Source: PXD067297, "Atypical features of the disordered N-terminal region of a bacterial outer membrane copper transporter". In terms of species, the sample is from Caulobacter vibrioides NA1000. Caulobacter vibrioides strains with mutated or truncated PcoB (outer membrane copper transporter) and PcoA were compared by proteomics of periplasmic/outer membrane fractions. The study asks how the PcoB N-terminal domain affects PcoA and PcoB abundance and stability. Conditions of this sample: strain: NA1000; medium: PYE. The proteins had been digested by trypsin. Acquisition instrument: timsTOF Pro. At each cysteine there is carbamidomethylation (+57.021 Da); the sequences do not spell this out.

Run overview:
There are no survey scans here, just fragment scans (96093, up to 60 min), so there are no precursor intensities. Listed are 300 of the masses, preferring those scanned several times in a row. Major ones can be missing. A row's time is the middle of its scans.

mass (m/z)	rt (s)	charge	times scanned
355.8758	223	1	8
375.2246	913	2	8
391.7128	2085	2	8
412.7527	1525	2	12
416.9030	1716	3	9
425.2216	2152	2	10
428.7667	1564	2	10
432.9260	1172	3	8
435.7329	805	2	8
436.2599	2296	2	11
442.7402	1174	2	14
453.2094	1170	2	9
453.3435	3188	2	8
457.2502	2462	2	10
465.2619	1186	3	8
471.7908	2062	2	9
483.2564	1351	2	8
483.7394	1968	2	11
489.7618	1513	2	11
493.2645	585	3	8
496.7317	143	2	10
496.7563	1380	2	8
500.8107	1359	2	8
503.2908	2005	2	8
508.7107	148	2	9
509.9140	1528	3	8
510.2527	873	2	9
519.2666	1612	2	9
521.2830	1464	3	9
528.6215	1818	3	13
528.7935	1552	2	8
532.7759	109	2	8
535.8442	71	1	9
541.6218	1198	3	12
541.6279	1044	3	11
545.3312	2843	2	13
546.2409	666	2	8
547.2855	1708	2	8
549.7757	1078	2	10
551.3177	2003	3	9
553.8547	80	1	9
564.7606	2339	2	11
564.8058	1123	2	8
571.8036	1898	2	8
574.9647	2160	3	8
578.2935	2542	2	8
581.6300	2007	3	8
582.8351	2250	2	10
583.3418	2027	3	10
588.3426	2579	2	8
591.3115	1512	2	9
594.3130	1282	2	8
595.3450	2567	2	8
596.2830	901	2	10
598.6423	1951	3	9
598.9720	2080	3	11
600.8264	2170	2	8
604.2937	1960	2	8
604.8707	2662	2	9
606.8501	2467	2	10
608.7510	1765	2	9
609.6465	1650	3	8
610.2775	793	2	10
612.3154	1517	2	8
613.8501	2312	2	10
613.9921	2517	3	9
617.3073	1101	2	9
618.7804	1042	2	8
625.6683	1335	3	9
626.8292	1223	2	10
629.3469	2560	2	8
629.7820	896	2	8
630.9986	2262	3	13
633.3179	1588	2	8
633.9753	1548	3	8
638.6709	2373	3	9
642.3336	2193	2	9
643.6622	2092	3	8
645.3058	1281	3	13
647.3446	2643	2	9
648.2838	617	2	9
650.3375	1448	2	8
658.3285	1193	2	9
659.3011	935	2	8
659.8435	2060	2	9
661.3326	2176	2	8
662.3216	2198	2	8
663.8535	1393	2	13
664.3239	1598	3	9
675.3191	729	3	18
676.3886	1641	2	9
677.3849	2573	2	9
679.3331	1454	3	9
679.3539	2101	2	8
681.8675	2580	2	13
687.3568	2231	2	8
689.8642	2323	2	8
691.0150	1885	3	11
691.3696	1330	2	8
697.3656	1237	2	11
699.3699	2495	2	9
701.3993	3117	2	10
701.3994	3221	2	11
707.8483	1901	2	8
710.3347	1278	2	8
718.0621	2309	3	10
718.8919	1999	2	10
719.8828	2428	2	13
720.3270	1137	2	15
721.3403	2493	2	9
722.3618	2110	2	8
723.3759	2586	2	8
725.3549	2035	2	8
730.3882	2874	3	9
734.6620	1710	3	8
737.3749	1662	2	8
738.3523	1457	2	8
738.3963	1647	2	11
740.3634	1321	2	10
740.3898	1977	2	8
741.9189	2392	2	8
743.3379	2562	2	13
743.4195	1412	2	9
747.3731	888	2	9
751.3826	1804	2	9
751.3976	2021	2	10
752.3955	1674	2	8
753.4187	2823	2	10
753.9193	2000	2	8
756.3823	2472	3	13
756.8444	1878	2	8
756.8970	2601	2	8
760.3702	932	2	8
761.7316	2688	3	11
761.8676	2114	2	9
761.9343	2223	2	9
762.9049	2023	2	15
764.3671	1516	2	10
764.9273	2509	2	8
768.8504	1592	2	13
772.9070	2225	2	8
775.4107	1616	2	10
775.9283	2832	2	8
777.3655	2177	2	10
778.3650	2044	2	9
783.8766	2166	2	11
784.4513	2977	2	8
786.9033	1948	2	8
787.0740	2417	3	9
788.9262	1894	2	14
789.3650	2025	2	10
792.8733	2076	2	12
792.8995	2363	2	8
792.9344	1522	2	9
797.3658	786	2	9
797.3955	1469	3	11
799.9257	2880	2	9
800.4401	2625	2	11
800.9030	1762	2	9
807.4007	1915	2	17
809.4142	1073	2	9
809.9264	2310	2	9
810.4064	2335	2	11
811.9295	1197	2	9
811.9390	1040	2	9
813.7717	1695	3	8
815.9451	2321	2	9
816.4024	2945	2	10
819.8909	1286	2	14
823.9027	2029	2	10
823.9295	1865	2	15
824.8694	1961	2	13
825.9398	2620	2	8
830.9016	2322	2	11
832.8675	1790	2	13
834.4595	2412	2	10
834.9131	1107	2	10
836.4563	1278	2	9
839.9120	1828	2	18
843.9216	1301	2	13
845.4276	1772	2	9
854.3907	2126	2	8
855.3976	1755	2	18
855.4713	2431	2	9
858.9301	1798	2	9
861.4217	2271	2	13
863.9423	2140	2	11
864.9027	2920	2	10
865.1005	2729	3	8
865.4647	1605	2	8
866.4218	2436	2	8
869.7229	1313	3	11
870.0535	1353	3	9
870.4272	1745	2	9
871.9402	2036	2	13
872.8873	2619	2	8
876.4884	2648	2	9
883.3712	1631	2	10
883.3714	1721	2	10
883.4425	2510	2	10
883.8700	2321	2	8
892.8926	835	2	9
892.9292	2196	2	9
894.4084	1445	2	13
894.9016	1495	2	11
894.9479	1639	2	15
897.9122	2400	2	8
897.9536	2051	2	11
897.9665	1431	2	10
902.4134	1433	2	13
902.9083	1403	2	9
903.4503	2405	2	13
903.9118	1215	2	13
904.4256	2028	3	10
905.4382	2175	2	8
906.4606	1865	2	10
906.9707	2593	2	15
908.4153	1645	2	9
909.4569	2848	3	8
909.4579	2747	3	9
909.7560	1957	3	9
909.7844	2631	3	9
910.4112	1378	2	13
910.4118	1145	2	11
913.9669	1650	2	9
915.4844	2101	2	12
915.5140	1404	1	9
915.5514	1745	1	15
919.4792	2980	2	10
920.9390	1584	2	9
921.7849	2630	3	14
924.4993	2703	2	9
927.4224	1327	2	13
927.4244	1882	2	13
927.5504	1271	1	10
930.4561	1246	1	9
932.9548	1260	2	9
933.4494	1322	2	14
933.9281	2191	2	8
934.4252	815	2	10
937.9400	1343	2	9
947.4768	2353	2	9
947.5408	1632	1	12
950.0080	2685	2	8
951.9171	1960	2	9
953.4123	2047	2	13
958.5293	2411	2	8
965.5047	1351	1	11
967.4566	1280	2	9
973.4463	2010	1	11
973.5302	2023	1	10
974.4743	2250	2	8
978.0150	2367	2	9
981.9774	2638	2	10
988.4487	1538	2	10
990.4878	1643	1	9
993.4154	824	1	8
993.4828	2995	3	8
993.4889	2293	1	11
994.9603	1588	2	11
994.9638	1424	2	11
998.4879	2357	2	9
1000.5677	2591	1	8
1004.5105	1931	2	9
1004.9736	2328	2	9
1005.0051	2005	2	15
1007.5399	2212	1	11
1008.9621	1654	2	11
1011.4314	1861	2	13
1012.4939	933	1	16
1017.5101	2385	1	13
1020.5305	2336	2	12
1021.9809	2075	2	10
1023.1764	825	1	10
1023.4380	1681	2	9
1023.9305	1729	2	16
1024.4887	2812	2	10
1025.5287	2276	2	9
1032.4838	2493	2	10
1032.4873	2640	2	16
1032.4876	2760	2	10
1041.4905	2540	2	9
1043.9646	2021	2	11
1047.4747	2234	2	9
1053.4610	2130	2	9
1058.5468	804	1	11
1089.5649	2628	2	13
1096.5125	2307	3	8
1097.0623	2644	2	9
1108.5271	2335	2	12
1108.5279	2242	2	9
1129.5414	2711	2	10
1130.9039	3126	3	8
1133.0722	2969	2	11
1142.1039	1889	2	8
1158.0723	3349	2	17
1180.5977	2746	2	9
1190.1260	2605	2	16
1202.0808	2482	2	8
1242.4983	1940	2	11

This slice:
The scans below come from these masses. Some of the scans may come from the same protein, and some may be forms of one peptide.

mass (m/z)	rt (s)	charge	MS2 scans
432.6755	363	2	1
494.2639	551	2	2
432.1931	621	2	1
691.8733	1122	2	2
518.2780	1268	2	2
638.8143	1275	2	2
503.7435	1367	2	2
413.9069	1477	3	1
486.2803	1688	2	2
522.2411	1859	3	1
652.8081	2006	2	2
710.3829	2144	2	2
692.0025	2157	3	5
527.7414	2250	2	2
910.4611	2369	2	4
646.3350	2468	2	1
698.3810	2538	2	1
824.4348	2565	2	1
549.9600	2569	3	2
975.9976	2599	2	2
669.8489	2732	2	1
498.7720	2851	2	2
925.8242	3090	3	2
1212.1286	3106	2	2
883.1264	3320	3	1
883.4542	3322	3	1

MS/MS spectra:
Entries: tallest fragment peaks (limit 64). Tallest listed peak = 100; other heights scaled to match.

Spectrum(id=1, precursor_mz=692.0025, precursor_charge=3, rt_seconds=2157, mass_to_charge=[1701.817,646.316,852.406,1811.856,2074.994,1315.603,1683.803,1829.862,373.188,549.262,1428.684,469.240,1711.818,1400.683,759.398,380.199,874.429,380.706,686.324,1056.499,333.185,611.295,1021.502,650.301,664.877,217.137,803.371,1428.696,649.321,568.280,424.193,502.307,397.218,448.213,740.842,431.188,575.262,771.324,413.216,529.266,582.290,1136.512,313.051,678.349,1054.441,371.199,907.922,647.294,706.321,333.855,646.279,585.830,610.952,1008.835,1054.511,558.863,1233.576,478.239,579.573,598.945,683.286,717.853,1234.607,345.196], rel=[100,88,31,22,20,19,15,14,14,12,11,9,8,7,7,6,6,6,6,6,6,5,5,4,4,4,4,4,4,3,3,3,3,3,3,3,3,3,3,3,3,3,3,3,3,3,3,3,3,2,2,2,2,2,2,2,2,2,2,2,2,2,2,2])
Explained peaks: y_3 = 333.185, y_4 = 448.213, y_5 = 549.262, y_6 = 646.316, y_7 = 759.398, y_7^2 = 380.199, y_8 = 874.429, y_9 = 1021.502, y_10 = 1136.512, y_11 = 1233.576, y_16 = 1701.817, y_17 = 1829.862, b_3 = 373.188, b_12 = 1315.603, b_13 = 1428.684, y_4-NH3 = 431.188, y_7-H2O^2 = 371.199, y_16-H2O = 1683.803, y_17-H2O = 1811.856, b_13-NH3^2 = 706.321, a_2 = 217.137, a_3 = 345.196, a_13 = 1400.683, precursor-NH3^3 = 686.324, internal PGDKA = 469.240
Candidates: {"MLQPGDKAPDFDLPTDTGR": "secure, 99%"}

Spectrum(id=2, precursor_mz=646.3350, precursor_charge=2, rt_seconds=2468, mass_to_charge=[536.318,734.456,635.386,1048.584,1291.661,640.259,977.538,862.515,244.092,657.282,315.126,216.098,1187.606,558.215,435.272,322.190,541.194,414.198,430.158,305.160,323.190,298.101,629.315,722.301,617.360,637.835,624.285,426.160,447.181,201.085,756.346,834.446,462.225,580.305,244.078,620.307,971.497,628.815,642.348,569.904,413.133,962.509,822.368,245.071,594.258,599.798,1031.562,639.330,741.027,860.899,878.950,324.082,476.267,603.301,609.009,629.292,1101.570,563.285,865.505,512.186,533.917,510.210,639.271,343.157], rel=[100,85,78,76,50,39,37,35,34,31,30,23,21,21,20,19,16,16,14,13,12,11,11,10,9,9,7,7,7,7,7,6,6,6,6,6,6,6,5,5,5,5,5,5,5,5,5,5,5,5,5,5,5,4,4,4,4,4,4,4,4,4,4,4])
Explained peaks: y_2 = 322.190, y_3 = 435.272, y_4 = 536.318, y_5 = 635.386, y_6 = 734.456, y_7 = 862.515, y_8 = 977.538, y_9 = 1048.584, b_2 = 244.092, b_3 = 315.126, b_4 = 430.158, b_5 = 558.215, b_6 = 657.282, b_7 = 756.346, y_2-NH3 = 305.160, y_9-NH3 = 1031.562, y_10-H2O^2 = 580.305, b_3-NH3 = 298.101, b_4-NH3 = 413.133, b_5-NH3 = 541.194, b_6-H2O = 639.271, b_6-NH3 = 640.259, a_2 = 216.098, a_6 = 629.292, precursor = 1291.661, internal EA = 201.085, internal ADQV = 414.198
Candidates: {"NEADQVVTLFR": "secure, 99%"}

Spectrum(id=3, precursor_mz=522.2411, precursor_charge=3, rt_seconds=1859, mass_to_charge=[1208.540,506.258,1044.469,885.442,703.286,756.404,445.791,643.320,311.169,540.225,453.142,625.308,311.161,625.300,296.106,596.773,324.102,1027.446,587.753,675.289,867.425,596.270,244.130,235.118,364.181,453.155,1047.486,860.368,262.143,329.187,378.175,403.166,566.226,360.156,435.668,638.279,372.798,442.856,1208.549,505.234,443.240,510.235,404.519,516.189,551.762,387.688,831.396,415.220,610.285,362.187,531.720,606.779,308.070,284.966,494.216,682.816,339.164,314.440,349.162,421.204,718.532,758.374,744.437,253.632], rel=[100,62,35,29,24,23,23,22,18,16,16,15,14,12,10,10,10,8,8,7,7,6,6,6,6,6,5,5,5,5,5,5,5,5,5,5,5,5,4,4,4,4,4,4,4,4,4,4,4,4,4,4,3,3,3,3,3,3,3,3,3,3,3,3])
Explained peaks: y_2 = 262.143, y_4 = 506.258, y_4^2 = 253.632, y_5 = 643.320, y_6 = 756.404, y_7 = 885.442, y_9 = 1208.540, y_11^2 = 682.816, y_2-H2O = 244.130, y_5-H2O = 625.308, y_7-H2O = 867.425, b_4-H2O = 339.164, internal HP = 235.118, internal YC-CO = 296.106, internal YC = 324.102, internal PFD = 360.156, internal CEI = 403.166, internal YCE = 453.142, internal CEIH = 540.225, internal YCEI = 566.226
Candidates: {"EAGVYCEIHPFDK": "secure, 99%"}

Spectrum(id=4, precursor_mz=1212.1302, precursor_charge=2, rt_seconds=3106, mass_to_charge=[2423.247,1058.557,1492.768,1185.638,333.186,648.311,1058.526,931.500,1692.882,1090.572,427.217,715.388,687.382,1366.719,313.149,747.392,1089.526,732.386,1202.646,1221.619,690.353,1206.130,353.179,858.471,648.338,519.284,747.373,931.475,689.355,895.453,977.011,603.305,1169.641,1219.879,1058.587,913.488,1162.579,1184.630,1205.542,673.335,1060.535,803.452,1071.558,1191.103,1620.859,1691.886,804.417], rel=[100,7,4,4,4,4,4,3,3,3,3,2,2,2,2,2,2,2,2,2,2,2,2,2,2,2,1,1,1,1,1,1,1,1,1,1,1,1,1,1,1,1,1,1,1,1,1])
Explained peaks: y_3 = 333.186, y_5 = 519.284, y_6 = 648.338, y_7 = 747.392, y_10 = 1058.557, y_11 = 1221.619, y_14 = 1492.768, y_16 = 1691.886, b_7 = 732.386, b_9 = 931.500, b_12 = 1202.646, b_4-H2O = 353.179, b_9-H2O = 913.488, b_11-H2O = 1071.558, b_12-H2O = 1184.630, b_12-NH3 = 1185.638, precursor = 2423.247
Candidates: {"IEGATFLAQGTLYPDVVESVSAR": "probable, 90%"}

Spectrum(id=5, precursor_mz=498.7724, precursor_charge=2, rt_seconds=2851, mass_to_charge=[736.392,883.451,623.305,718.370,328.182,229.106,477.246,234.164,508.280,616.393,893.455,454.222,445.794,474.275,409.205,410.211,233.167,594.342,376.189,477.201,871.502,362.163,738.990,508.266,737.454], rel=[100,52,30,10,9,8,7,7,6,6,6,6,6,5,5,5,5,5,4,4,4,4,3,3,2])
Explained peaks: y_3 = 409.205, y_4 = 508.280, y_5 = 623.305, y_6 = 736.392, y_7 = 883.451, y_6-H2O = 718.370, a_2 = 233.167, internal FID = 376.189, internal DVFD = 477.201
Candidates: {"LFIDVFDK": "secure, 99%"}

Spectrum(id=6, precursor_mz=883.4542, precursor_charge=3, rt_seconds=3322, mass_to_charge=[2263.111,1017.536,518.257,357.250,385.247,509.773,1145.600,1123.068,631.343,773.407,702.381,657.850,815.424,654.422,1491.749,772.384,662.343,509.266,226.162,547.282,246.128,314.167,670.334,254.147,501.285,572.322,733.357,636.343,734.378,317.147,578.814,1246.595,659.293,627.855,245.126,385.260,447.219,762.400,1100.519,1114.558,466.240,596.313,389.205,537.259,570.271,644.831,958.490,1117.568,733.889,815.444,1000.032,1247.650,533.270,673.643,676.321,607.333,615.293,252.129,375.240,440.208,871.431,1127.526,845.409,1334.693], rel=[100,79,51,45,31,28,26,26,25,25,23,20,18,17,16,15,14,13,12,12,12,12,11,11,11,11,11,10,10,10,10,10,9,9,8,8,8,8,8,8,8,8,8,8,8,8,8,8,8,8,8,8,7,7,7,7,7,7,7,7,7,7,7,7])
Explained peaks: y_4 = 447.219, y_5 = 518.257, y_6 = 631.343, y_7 = 702.381, y_8 = 773.407, y_10 = 1017.536, y_10^2 = 509.266, y_12 = 1145.600, y_16 = 1491.749, y_23 = 2263.111, b_4 = 385.247, b_8 = 815.424, y_23-H2O^2 = 1123.068, b_3-H2O = 254.147, a_4 = 357.250, internal STGA = 317.147, y_10^2 M+1 = 509.773
Candidates: {"VTAIPEGFEVIGTSTGAPFAAIANDAK as its M+1 isotope": "probable, 90%"}

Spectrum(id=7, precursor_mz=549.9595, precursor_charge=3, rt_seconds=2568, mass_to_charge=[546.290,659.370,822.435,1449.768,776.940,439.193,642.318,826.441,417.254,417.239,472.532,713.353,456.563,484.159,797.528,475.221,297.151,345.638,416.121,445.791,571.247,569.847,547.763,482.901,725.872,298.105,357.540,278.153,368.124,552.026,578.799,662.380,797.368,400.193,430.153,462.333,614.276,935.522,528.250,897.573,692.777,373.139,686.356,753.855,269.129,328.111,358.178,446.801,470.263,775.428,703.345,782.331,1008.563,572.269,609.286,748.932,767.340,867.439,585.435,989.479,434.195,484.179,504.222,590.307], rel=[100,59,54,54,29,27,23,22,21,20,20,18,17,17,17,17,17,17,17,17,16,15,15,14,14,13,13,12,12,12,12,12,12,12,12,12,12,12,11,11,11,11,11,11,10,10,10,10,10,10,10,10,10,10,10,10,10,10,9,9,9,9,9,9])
Explained peaks: y_3 = 417.239, y_4 = 546.290, y_5 = 659.370, y_6 = 822.435, y_7 = 935.522, b_6 = 642.318, b_7 = 713.353, b_8 = 826.441, b_9 = 989.479, internal DADA = 373.139
Candidates: {"VLQDADAIYLEEIR": "probable, 90%"}

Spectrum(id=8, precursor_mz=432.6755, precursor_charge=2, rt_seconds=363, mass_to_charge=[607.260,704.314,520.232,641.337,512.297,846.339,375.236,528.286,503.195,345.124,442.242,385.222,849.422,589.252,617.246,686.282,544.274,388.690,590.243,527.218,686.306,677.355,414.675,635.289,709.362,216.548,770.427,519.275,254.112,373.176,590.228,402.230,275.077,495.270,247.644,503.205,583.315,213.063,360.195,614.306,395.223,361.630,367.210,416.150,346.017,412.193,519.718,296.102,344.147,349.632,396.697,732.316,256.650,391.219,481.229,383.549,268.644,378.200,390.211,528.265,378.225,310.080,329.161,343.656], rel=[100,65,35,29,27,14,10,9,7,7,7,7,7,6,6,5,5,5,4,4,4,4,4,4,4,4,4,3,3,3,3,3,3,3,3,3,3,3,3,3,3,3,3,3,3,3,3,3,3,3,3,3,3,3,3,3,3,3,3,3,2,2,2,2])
Explained peaks: y_3 = 360.195, y_4 = 520.232, y_5 = 607.260, y_6 = 704.314, b_3 = 345.124, y_4-NH3 = 503.205, y_5-H2O = 589.252, y_5-NH3 = 590.228, y_6-H2O = 686.306, y_6-H2O^2 = 343.656, y_6-NH3^2 = 344.147
Candidates: {"CPSCNAR": "secure, 98%"}

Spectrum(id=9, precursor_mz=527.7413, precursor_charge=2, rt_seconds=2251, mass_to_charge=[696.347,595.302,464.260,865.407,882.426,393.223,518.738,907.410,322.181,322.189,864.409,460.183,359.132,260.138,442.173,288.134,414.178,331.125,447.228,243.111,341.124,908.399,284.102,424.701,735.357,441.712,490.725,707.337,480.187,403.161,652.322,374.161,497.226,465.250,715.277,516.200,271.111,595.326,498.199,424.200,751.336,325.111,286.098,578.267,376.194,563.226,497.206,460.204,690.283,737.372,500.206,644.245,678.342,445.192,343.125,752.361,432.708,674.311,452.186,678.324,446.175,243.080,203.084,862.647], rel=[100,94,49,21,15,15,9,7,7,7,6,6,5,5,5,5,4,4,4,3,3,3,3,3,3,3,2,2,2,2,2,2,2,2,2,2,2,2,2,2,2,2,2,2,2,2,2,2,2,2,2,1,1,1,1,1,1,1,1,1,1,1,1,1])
Explained peaks: y_2 = 322.189, y_3 = 393.223, y_4 = 464.260, y_5 = 595.302, y_6 = 696.347, y_7 = 882.426, y_7^2 = 441.712, b_3 = 359.132, b_4 = 460.183, y_3-NH3 = 376.194, y_4-NH3 = 447.228, y_5-NH3 = 578.267, y_6-H2O = 678.342, y_7-H2O = 864.409, y_7-NH3 = 865.407, y_7-H2O^2 = 432.708, y_8-NH3^2 = 490.725, b_3-H2O = 341.124, b_4-H2O = 442.173, b_6-H2O = 644.245, b_7-H2O = 715.277, precursor-H2O^2 = 518.738, internal MA = 203.084, internal WT-CO = 260.138, internal WT = 288.134, internal DWT = 403.161
Candidates: {"GDWTMAAFR": "secure, 99%"}

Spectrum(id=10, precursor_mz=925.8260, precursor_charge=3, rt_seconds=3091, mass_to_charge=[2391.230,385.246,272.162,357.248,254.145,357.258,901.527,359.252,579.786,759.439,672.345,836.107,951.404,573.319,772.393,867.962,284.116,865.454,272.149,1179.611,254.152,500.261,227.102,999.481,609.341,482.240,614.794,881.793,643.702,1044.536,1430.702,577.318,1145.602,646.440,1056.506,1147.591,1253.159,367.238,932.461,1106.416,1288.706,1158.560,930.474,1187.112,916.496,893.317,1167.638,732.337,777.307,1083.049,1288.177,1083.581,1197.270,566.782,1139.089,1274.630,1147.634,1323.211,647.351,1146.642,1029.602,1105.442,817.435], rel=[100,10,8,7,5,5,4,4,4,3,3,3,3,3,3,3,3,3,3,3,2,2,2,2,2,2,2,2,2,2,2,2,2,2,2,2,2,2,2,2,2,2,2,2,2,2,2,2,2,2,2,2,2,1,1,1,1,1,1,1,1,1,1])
Explained peaks: y_7 = 759.439, y_11^2 = 573.319, y_19^2 = 916.496, y_23^2 = 1147.591, y_24 = 2391.230, y_26^2 = 1288.177, b_3 = 272.162, b_4 = 385.246, y_24-H2O^2 = 1187.112, b_3-H2O = 254.152, b_4-H2O = 367.238, a_4 = 357.248, internal PE = 227.102
Candidates: {"VTAIPEGFEVIGTSTGAPFAAIANDAKK": "probable, 90%"}

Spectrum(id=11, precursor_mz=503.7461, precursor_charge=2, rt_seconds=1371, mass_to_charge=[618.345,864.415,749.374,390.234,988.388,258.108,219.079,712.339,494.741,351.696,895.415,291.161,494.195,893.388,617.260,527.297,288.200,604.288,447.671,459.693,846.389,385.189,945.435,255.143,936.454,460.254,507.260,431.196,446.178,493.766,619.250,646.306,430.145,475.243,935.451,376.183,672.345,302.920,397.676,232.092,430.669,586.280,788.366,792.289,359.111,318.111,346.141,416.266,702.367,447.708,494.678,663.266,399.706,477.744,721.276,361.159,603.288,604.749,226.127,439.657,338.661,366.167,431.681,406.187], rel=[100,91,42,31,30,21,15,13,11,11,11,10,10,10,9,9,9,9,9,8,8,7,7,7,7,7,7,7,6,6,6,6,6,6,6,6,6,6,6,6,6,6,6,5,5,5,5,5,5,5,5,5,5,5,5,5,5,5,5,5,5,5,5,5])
Explained peaks: y_3 = 291.161, y_4 = 390.234, y_6 = 618.345, y_7 = 749.374, y_8 = 864.415, y_9 = 935.451, b_3 = 258.108, b_6 = 617.260, y_8-H2O = 846.389, precursor-H2O^2 = 494.741, internal ADM = 318.111, internal ADMI = 431.196, y_9 M+1 = 936.454
Candidates: {"AADMIDVGSK": "secure, 99%"}

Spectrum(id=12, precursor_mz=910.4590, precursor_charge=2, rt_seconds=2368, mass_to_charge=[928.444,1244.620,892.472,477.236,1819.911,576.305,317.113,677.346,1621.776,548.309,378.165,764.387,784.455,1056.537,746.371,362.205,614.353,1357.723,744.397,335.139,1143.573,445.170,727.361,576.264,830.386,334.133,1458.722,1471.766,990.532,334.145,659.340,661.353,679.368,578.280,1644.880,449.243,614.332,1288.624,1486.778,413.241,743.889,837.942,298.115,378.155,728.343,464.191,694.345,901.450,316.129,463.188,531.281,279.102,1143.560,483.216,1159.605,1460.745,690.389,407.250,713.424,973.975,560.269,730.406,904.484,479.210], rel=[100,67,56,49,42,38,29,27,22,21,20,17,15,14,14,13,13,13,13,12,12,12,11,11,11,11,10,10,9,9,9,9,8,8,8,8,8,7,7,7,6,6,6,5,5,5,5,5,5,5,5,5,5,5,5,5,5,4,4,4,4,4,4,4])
Explained peaks: y_2 = 334.145, y_3 = 463.188, y_4 = 576.264, y_8 = 928.444, y_9 = 1056.537, y_10 = 1143.573, y_11 = 1244.620, y_13 = 1458.722, y_14 = 1621.776, b_3 = 362.205, b_4 = 477.236, b_5 = 576.305, b_6 = 677.346, b_7 = 764.387, b_8 = 892.472, b_13 = 1357.723, b_13^2 = 679.368, b_14 = 1486.778, b_14^2 = 743.889, y_2-H2O = 316.129, y_3-H2O = 445.170, b_6-H2O = 659.340, b_7-H2O = 746.371, a_4 = 449.243, a_5 = 548.309, precursor-H2O^2 = 901.450, precursor = 1819.911, internal VYD = 378.165
Candidates: {"VVYDVTSKPPGTIEWE": "secure, 99%"}

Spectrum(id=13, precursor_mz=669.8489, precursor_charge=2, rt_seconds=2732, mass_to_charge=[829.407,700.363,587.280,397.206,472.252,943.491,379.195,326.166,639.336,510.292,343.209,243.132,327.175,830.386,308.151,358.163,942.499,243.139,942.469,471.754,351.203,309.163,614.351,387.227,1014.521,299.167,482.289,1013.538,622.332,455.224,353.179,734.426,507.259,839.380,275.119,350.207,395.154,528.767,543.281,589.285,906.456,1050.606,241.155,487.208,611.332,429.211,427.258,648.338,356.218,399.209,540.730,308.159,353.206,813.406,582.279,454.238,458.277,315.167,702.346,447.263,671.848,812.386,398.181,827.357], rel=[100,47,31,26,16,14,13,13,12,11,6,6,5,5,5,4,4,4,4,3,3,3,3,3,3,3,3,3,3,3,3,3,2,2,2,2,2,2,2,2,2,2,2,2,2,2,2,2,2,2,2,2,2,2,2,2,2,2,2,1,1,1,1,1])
Explained peaks: y_3 = 343.209, y_4 = 472.252, y_5 = 587.280, y_6 = 700.363, y_7 = 829.407, y_8 = 942.499, y_8^2 = 471.754, y_9 = 1013.538, y_9^2 = 507.259, b_3 = 326.166, b_4 = 397.206, b_5 = 510.292, b_6 = 639.336, y_4-H2O = 454.238, y_4-NH3 = 455.224, y_7-NH3 = 812.386, b_3-H2O = 308.159, b_4-H2O = 379.195, internal LEI = 356.218, internal EID = 358.163, internal ALEI = 427.258
Candidates: {"(-17.03)-QLTALEIDEPAR": "secure, 99%"}

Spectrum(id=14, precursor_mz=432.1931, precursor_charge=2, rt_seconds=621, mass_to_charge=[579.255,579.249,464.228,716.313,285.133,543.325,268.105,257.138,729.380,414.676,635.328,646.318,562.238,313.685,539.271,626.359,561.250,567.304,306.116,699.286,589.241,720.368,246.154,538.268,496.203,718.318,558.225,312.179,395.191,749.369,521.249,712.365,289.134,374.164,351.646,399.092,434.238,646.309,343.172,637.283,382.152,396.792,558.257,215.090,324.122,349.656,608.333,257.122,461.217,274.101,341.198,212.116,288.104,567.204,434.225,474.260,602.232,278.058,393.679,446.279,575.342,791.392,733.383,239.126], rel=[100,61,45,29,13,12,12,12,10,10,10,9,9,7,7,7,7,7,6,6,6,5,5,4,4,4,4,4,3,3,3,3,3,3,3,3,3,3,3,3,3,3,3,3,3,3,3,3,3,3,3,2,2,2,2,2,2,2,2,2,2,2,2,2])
Explained peaks: y_4 = 464.228, y_5 = 579.255, y_6 = 716.313, b_2 = 285.133, b_5 = 558.225, y_2-NH3 = 289.134, y_5-H2O = 561.250, y_6-NH3 = 699.286, y_6-H2O^2 = 349.656, b_3-H2O = 382.152, a_2 = 257.138, internal DAS = 274.101
Candidates: {"FHDASMR": "secure, 99%"}

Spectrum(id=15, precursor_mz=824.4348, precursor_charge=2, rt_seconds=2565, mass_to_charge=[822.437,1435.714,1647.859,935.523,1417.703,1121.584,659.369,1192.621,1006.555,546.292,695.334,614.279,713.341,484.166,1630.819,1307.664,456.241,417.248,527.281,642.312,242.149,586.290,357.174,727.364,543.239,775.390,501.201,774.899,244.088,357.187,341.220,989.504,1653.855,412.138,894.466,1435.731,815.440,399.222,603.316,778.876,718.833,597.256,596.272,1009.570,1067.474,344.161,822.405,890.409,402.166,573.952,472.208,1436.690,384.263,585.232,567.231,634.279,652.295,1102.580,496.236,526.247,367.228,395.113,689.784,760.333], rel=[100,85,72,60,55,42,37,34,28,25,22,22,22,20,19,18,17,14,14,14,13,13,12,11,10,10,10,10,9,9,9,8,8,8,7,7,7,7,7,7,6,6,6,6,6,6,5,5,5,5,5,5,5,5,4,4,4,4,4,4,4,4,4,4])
The same neutral mass as scan 7, in a different charge state and at about the same time. Shared peaks include scan 7's b_6, b_7, y_3, y_4, y_5, y_6 and y_7.
Explained peaks: y_3 = 417.248, y_4 = 546.292, y_5 = 659.369, y_6 = 822.437, y_7 = 935.523, y_8 = 1006.555, y_9 = 1121.584, y_10 = 1192.621, y_11 = 1307.664, y_12 = 1435.714, y_13^2 = 774.899, b_3 = 341.220, b_4 = 456.241, b_5 = 527.281, b_6 = 642.312, b_7 = 713.341, b_9 = 989.504, b_10 = 1102.580, y_12-H2O = 1417.703, b_7-H2O = 695.334, precursor-H2O^2 = 815.440, precursor = 1647.859, internal LQ = 242.149
Candidates: {"VLQDADAIYLEEIR": "secure, 99%"}

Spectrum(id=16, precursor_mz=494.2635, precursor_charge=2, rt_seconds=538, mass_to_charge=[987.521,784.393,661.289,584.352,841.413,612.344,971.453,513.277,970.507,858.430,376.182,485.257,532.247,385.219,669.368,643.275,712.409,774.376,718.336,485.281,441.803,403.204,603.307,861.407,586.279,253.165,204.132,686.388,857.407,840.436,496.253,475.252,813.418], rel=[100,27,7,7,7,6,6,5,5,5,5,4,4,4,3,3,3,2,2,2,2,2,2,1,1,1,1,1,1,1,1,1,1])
Explained peaks: y_2 = 204.132, y_4 = 376.182, y_5 = 475.252, y_6 = 603.307, y_7 = 718.336, b_3 = 385.219, b_4 = 513.277, b_5 = 612.344, b_6 = 669.368, b_7 = 784.393, b_8 = 841.413, y_6-NH3 = 586.279, y_8-NH3 = 857.407, b_2-NH3 = 253.165, b_4-NH3 = 496.253, a_4 = 485.281, a_5 = 584.352, a_8 = 813.418, precursor-H2O^2 = 485.257, precursor = 987.521
Candidates: {"IRDQVGDGK": "secure, 99%"}

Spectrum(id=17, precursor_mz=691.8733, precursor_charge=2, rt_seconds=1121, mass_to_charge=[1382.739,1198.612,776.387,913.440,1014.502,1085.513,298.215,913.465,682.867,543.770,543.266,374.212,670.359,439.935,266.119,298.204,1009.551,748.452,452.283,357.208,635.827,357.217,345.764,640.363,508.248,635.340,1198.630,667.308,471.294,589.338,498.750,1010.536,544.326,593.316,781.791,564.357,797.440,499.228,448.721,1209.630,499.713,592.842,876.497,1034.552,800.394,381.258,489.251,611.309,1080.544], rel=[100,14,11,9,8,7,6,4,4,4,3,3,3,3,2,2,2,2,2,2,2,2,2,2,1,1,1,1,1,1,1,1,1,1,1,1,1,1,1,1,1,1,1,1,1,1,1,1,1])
Explained peaks: y_3 = 374.212, y_7 = 776.387, y_8 = 913.440, y_9 = 1014.502, y_10 = 1085.513, y_10^2 = 543.266, y_11 = 1198.612, y_12^2 = 635.340, b_3 = 298.215, b_10 = 1009.551, y_8-NH3^2 = 448.721, y_9-H2O^2 = 498.750, b_5-H2O = 452.283, b_6-H2O = 589.338, b_9-H2O = 876.497, precursor-H2O^2 = 682.867, precursor = 1382.739, y_10^2 M+1 = 543.770
Candidates: {"IALATHSTVDAQR": "secure, 99%"}

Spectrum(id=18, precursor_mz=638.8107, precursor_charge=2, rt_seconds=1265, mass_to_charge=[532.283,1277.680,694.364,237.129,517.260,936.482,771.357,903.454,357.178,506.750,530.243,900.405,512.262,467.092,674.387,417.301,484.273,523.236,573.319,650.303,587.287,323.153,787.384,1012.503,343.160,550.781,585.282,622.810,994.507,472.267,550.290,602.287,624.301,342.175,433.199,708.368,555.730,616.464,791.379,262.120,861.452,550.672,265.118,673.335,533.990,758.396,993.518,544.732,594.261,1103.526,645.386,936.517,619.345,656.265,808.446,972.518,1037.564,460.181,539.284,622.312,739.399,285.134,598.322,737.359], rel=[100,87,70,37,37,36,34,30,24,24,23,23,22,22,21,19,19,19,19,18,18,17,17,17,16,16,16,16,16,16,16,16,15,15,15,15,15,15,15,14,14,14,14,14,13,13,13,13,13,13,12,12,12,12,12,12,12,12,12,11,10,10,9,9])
Explained peaks: y_4 = 512.262, y_6 = 771.357, y_8 = 1012.503, y_8^2 = 506.750, b_2 = 265.118
Candidates: {"TYLQCVEAHR": "probable, 90%"}

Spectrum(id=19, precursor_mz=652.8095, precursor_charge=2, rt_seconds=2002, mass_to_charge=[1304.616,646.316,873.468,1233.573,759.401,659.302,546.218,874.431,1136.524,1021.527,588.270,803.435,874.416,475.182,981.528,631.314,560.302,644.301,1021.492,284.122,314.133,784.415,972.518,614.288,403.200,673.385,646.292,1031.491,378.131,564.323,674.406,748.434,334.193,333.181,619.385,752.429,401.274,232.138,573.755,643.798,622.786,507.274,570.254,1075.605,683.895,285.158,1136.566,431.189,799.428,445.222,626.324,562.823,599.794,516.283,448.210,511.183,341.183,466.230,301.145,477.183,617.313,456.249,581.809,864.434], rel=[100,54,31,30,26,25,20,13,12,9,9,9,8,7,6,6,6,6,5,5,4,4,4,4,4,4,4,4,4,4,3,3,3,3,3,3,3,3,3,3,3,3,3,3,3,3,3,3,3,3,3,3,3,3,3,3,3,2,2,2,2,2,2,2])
Against scan 1, this peptide measures about 769.38 Da lighter. The peaks in common include that scan's y_4, y_6, y_7, y_8, y_9, y_10 and y_11. Moved by the same mass: that scan's b_12 to 546.218 (b_5 here), b_13 to 659.302 (b_6 here).
Explained peaks: y_2 = 232.138, y_4 = 448.210, y_6 = 646.316, y_7 = 759.401, y_8 = 874.431, y_9 = 1021.492, y_10 = 1136.524, y_11 = 1233.573, b_3 = 284.122, b_4 = 431.189, b_5 = 546.218, b_6 = 659.302, a_4 = 403.200, precursor-H2O^2 = 643.798, precursor-NH3^2 = 644.301, precursor = 1304.616, internal PTD = 314.133, internal DFD = 378.131, internal PDFD = 475.182
Candidates: {"APDFDLPTDTGR": "secure, 99%"}

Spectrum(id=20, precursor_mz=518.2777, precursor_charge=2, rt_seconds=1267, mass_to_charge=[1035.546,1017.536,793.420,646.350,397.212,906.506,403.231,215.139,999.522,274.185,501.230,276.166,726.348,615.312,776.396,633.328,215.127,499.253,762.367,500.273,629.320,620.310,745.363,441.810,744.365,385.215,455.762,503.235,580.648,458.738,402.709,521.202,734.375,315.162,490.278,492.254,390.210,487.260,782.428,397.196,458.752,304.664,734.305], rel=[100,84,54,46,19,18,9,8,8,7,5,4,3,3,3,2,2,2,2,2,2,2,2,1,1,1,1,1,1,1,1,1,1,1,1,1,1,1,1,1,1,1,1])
Explained peaks: y_2 = 274.185, y_3 = 403.231, y_5 = 646.350, y_6 = 793.420, y_6^2 = 397.212, y_7 = 906.506, b_5 = 633.328, b_6 = 762.367, y_3-H2O = 385.215, y_4-NH3 = 501.230, y_5-NH3 = 629.320, y_5-NH3^2 = 315.162, y_6-NH3 = 776.396, b_5-H2O = 615.312, b_6-H2O = 744.365, a_2 = 215.139, a_6 = 734.375, precursor = 1035.546
Candidates: {"ELFKDEVR": "secure, 99%"}

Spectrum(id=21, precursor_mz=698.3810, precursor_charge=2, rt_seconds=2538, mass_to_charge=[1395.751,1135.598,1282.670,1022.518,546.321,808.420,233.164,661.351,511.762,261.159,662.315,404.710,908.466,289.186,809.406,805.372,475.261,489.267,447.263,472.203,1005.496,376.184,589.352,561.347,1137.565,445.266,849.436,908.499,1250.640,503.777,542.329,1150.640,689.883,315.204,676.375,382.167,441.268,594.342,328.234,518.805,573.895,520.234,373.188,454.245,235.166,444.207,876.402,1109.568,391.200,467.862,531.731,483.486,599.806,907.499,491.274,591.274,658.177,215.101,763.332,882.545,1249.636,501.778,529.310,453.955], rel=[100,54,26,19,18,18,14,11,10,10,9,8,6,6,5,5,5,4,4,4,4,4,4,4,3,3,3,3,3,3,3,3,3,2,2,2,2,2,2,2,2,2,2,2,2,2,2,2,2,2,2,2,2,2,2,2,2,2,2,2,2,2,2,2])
Compared with scan 5, the neutral mass is about 399.22 Da heavier. Moved by the same mass: that scan's y_3 to 808.420 (y_7 here), y_4 to 907.499 (y_8 here), y_5 to 1022.518 (y_9 here), y_6 to 1135.598 (y_10 here), y_7 to 1282.670 (y_11 here).
Explained peaks: y_3 = 289.186, y_5 = 546.321, y_6 = 661.351, y_7 = 808.420, y_7^2 = 404.710, y_8 = 907.499, y_8^2 = 454.245, y_9 = 1022.518, y_9^2 = 511.762, y_10 = 1135.598, y_11 = 1282.670, b_2 = 261.159, b_4 = 489.267, b_11 = 1249.636, y_9-NH3 = 1005.496, a_2 = 233.164, precursor = 1395.751, internal DV = 215.101, internal FID = 376.184, internal DKEA = 444.207
Candidates: {"LFIDVFDKEAAK": "secure, 99%"}

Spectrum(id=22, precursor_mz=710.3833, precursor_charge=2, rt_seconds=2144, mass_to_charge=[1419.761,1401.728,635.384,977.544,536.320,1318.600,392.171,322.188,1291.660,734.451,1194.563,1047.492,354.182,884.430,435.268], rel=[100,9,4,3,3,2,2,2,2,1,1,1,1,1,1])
Compared with scan 2, the neutral mass is about 128.10 Da heavier. The peaks in common include scan 2's y_2, y_3, y_4, y_5, y_6 and y_8. Shifted by that mass: that scan's b_7 to 884.430 (b_8 here).
Explained peaks: y_2 = 322.188, y_3 = 435.268, y_4 = 536.320, y_5 = 635.384, y_6 = 734.451, y_8 = 977.544, y_11 = 1291.660, b_8 = 884.430, b_3-H2O = 354.182, precursor = 1419.761
Candidates: {"KNEADQVVTLFR": "probable, 90%"}

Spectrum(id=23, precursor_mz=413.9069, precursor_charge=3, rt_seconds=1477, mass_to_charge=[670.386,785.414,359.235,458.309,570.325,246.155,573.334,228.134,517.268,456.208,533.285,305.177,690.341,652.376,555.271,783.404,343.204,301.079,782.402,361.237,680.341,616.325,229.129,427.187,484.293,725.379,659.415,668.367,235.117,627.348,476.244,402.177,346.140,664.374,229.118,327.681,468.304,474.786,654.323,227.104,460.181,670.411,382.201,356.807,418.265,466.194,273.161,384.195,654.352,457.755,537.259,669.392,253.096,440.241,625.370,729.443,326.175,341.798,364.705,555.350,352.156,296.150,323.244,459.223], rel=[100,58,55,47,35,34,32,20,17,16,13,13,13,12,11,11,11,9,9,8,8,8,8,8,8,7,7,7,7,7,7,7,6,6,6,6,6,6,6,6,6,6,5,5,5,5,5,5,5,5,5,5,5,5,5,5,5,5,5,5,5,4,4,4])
Explained peaks: y_2 = 246.155, y_3 = 359.235, y_4 = 458.309, y_5 = 573.334, y_6 = 670.386, y_7 = 785.414, b_3 = 228.134, b_6 = 570.325, b_8 = 782.402, y_2-NH3 = 229.129, y_6-H2O = 652.376, internal KDPD = 456.208
Candidates: {"GGLVKDPDVIAR": "secure, 99%"}

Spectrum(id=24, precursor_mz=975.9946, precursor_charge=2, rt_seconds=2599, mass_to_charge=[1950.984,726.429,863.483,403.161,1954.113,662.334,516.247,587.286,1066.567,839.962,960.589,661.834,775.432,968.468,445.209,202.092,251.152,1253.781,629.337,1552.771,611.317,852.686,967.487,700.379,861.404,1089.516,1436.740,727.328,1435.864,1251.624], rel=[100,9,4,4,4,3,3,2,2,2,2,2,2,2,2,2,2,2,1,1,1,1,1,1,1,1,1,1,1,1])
Explained peaks: y_6 = 726.429, y_7 = 863.483, y_10 = 1251.624, y_11^2 = 661.834, b_4 = 403.161, b_5 = 516.247, b_6 = 629.337, b_7 = 700.379, b_6-H2O = 611.317, precursor-NH3^2 = 967.487, precursor = 1950.984
Candidates: {"AMAEIIACDIHPLNNLR": "probable, 90%"}

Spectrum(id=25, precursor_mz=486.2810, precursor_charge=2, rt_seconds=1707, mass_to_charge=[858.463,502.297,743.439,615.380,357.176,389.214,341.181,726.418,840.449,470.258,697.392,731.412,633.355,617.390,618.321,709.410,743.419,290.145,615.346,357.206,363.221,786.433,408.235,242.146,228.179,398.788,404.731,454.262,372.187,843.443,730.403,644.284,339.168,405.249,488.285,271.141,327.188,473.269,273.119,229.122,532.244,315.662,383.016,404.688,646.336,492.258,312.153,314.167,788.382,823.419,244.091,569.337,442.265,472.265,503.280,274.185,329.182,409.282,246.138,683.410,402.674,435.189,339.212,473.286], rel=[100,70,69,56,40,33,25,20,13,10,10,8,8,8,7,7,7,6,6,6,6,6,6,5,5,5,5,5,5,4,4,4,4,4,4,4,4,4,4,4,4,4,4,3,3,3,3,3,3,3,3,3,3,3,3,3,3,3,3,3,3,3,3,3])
Explained peaks: y_2 = 290.145, y_3 = 389.214, y_4 = 502.297, y_5 = 615.380, y_6 = 743.439, y_7 = 858.463, b_3 = 357.176, b_4 = 470.258, y_2-NH3 = 273.119, y_3-NH3 = 372.187, y_6-NH3 = 726.418, y_6-H2O^2 = 363.221, y_7-H2O = 840.449, b_3-H2O = 339.168, a_3 = 329.182, a_4 = 442.265, internal DQ = 244.091
Candidates: {"IDQLLVDR": "secure, 99%"}

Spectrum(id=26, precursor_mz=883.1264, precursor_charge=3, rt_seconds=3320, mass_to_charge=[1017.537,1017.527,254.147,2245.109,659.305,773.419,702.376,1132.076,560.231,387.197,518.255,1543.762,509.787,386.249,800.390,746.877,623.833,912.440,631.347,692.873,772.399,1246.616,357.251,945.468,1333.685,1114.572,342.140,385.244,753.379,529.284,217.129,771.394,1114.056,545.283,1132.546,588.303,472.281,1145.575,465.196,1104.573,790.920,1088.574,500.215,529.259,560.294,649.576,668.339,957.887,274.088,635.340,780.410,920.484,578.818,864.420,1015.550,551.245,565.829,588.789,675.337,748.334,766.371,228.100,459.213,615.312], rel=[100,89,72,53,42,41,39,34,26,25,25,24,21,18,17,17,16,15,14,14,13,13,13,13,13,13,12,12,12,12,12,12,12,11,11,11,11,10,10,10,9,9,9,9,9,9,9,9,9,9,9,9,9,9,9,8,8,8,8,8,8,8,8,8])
Explained peaks: y_5 = 518.255, y_6 = 631.347, y_7 = 702.376, y_8 = 773.419, y_9 = 920.484, y_10 = 1017.537, y_11 = 1088.574, y_12 = 1145.575, y_13^2 = 623.833, y_14 = 1333.685, y_23^2 = 1132.076, b_4 = 385.244, y_13-NH3^2 = 615.312, y_23-H2O = 2245.109, b_3-H2O = 254.147, a_4 = 357.251, internal PEGFEV = 659.305
Candidates: {"VTAIPEGFEVIGTSTGAPFAAIANDAK": "probable, 90%"}

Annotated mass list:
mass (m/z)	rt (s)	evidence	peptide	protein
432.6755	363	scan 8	CPSCNAR	Uncharacterized protein (A0A0H3CDT3)
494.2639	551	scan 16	IRDQVGDGK	guaA
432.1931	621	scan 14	FHDASMR	MCP-signal associated domain protein (A0A0H3C4V2)
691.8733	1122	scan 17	IALATHSTVDAQR	MCP-signal associated domain protein (A0A0H3C4V2)
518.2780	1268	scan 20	ELFKDEVR	guaA
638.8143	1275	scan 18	TYLQCVEAHR	MCP-signal associated domain protein (A0A0H3C4V2)
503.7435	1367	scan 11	AADMIDVGSK	MCP-signal associated domain protein (A0A0H3C4V2)
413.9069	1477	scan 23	GGLVKDPDVIAR	rRNA methylase (A0A0H3C7Y8)
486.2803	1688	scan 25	IDQLLVDR	rRNA methylase (A0A0H3C7Y8)
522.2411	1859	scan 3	EAGVYCEIHPFDK	guaA
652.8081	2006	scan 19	APDFDLPTDTGR	thioredoxin-dependent peroxiredoxin (A0A0H3CAR2)
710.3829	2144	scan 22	KNEADQVVTLFR	guaA
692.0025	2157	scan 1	MLQPGDKAPDFDLPTDTGR	thioredoxin-dependent peroxiredoxin (A0A0H3CAR2)
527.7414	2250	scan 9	GDWTMAAFR	guaA
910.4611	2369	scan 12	VVYDVTSKPPGTIEWE	guaA
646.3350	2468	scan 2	NEADQVVTLFR	guaA
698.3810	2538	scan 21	LFIDVFDKEAAK	guaA
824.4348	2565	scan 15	VLQDADAIYLEEIR	guaA
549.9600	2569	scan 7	VLQDADAIYLEEIR	guaA
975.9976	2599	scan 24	AMAEIIACDIHPLNNLR	Maleylpyruvate isomerase (A0A0H3CFM6)
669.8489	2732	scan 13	(-17.03)-QLTALEIDEPAR	Maleylpyruvate isomerase (A0A0H3CFM6)
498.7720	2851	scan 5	LFIDVFDK	guaA
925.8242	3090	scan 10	VTAIPEGFEVIGTSTGAPFAAIANDAKK	guaA
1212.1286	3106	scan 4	IEGATFLAQGTLYPDVVESVSAR	guaA
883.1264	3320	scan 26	VTAIPEGFEVIGTSTGAPFAAIANDAK	guaA
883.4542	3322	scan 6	VTAIPEGFEVIGTSTGAPFAAIANDAK as its M+1 isotope	guaA

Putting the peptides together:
- Scans 1 and 19: 2 peptides of thioredoxin-dependent peroxiredoxin (CCNA_01947, A0A0H3CAR2). These scans cover residues 1-19 of its 153 residues.
- Scans 2, 3, 4, 5, 6, 7, 9, 10, 12, 15, 16, 20, 21, 22 and 26: 13 peptides of GMP synthase [glutamine-hydrolyzing] (guaA, B8GVI7). These scans cover residues 29-41, 142-169, 201-209, 216-224, 262-273, 309-343, 373-380, 418-431 and 505-520 of its 520 residues.
- Scans 11, 14, 17 and 18: 4 peptides of MCP-signal associated domain protein (CCNA_00888, A0A0H3C4V2). These scans cover residues 19-31, 57-66 and 87-103 of its 117 residues.
- Scans 13 and 24: 2 peptides of Maleylpyruvate isomerase (CCNA_03683, A0A0H3CFM6). These scans cover residues 96-112 and 116-127 of its 210 residues.
- Scans 23 and 25: 2 peptides of rRNA methylase (CCNA_01385, A0A0H3C7Y8). These scans cover residues 6-13 and 192-203 of its 243 residues.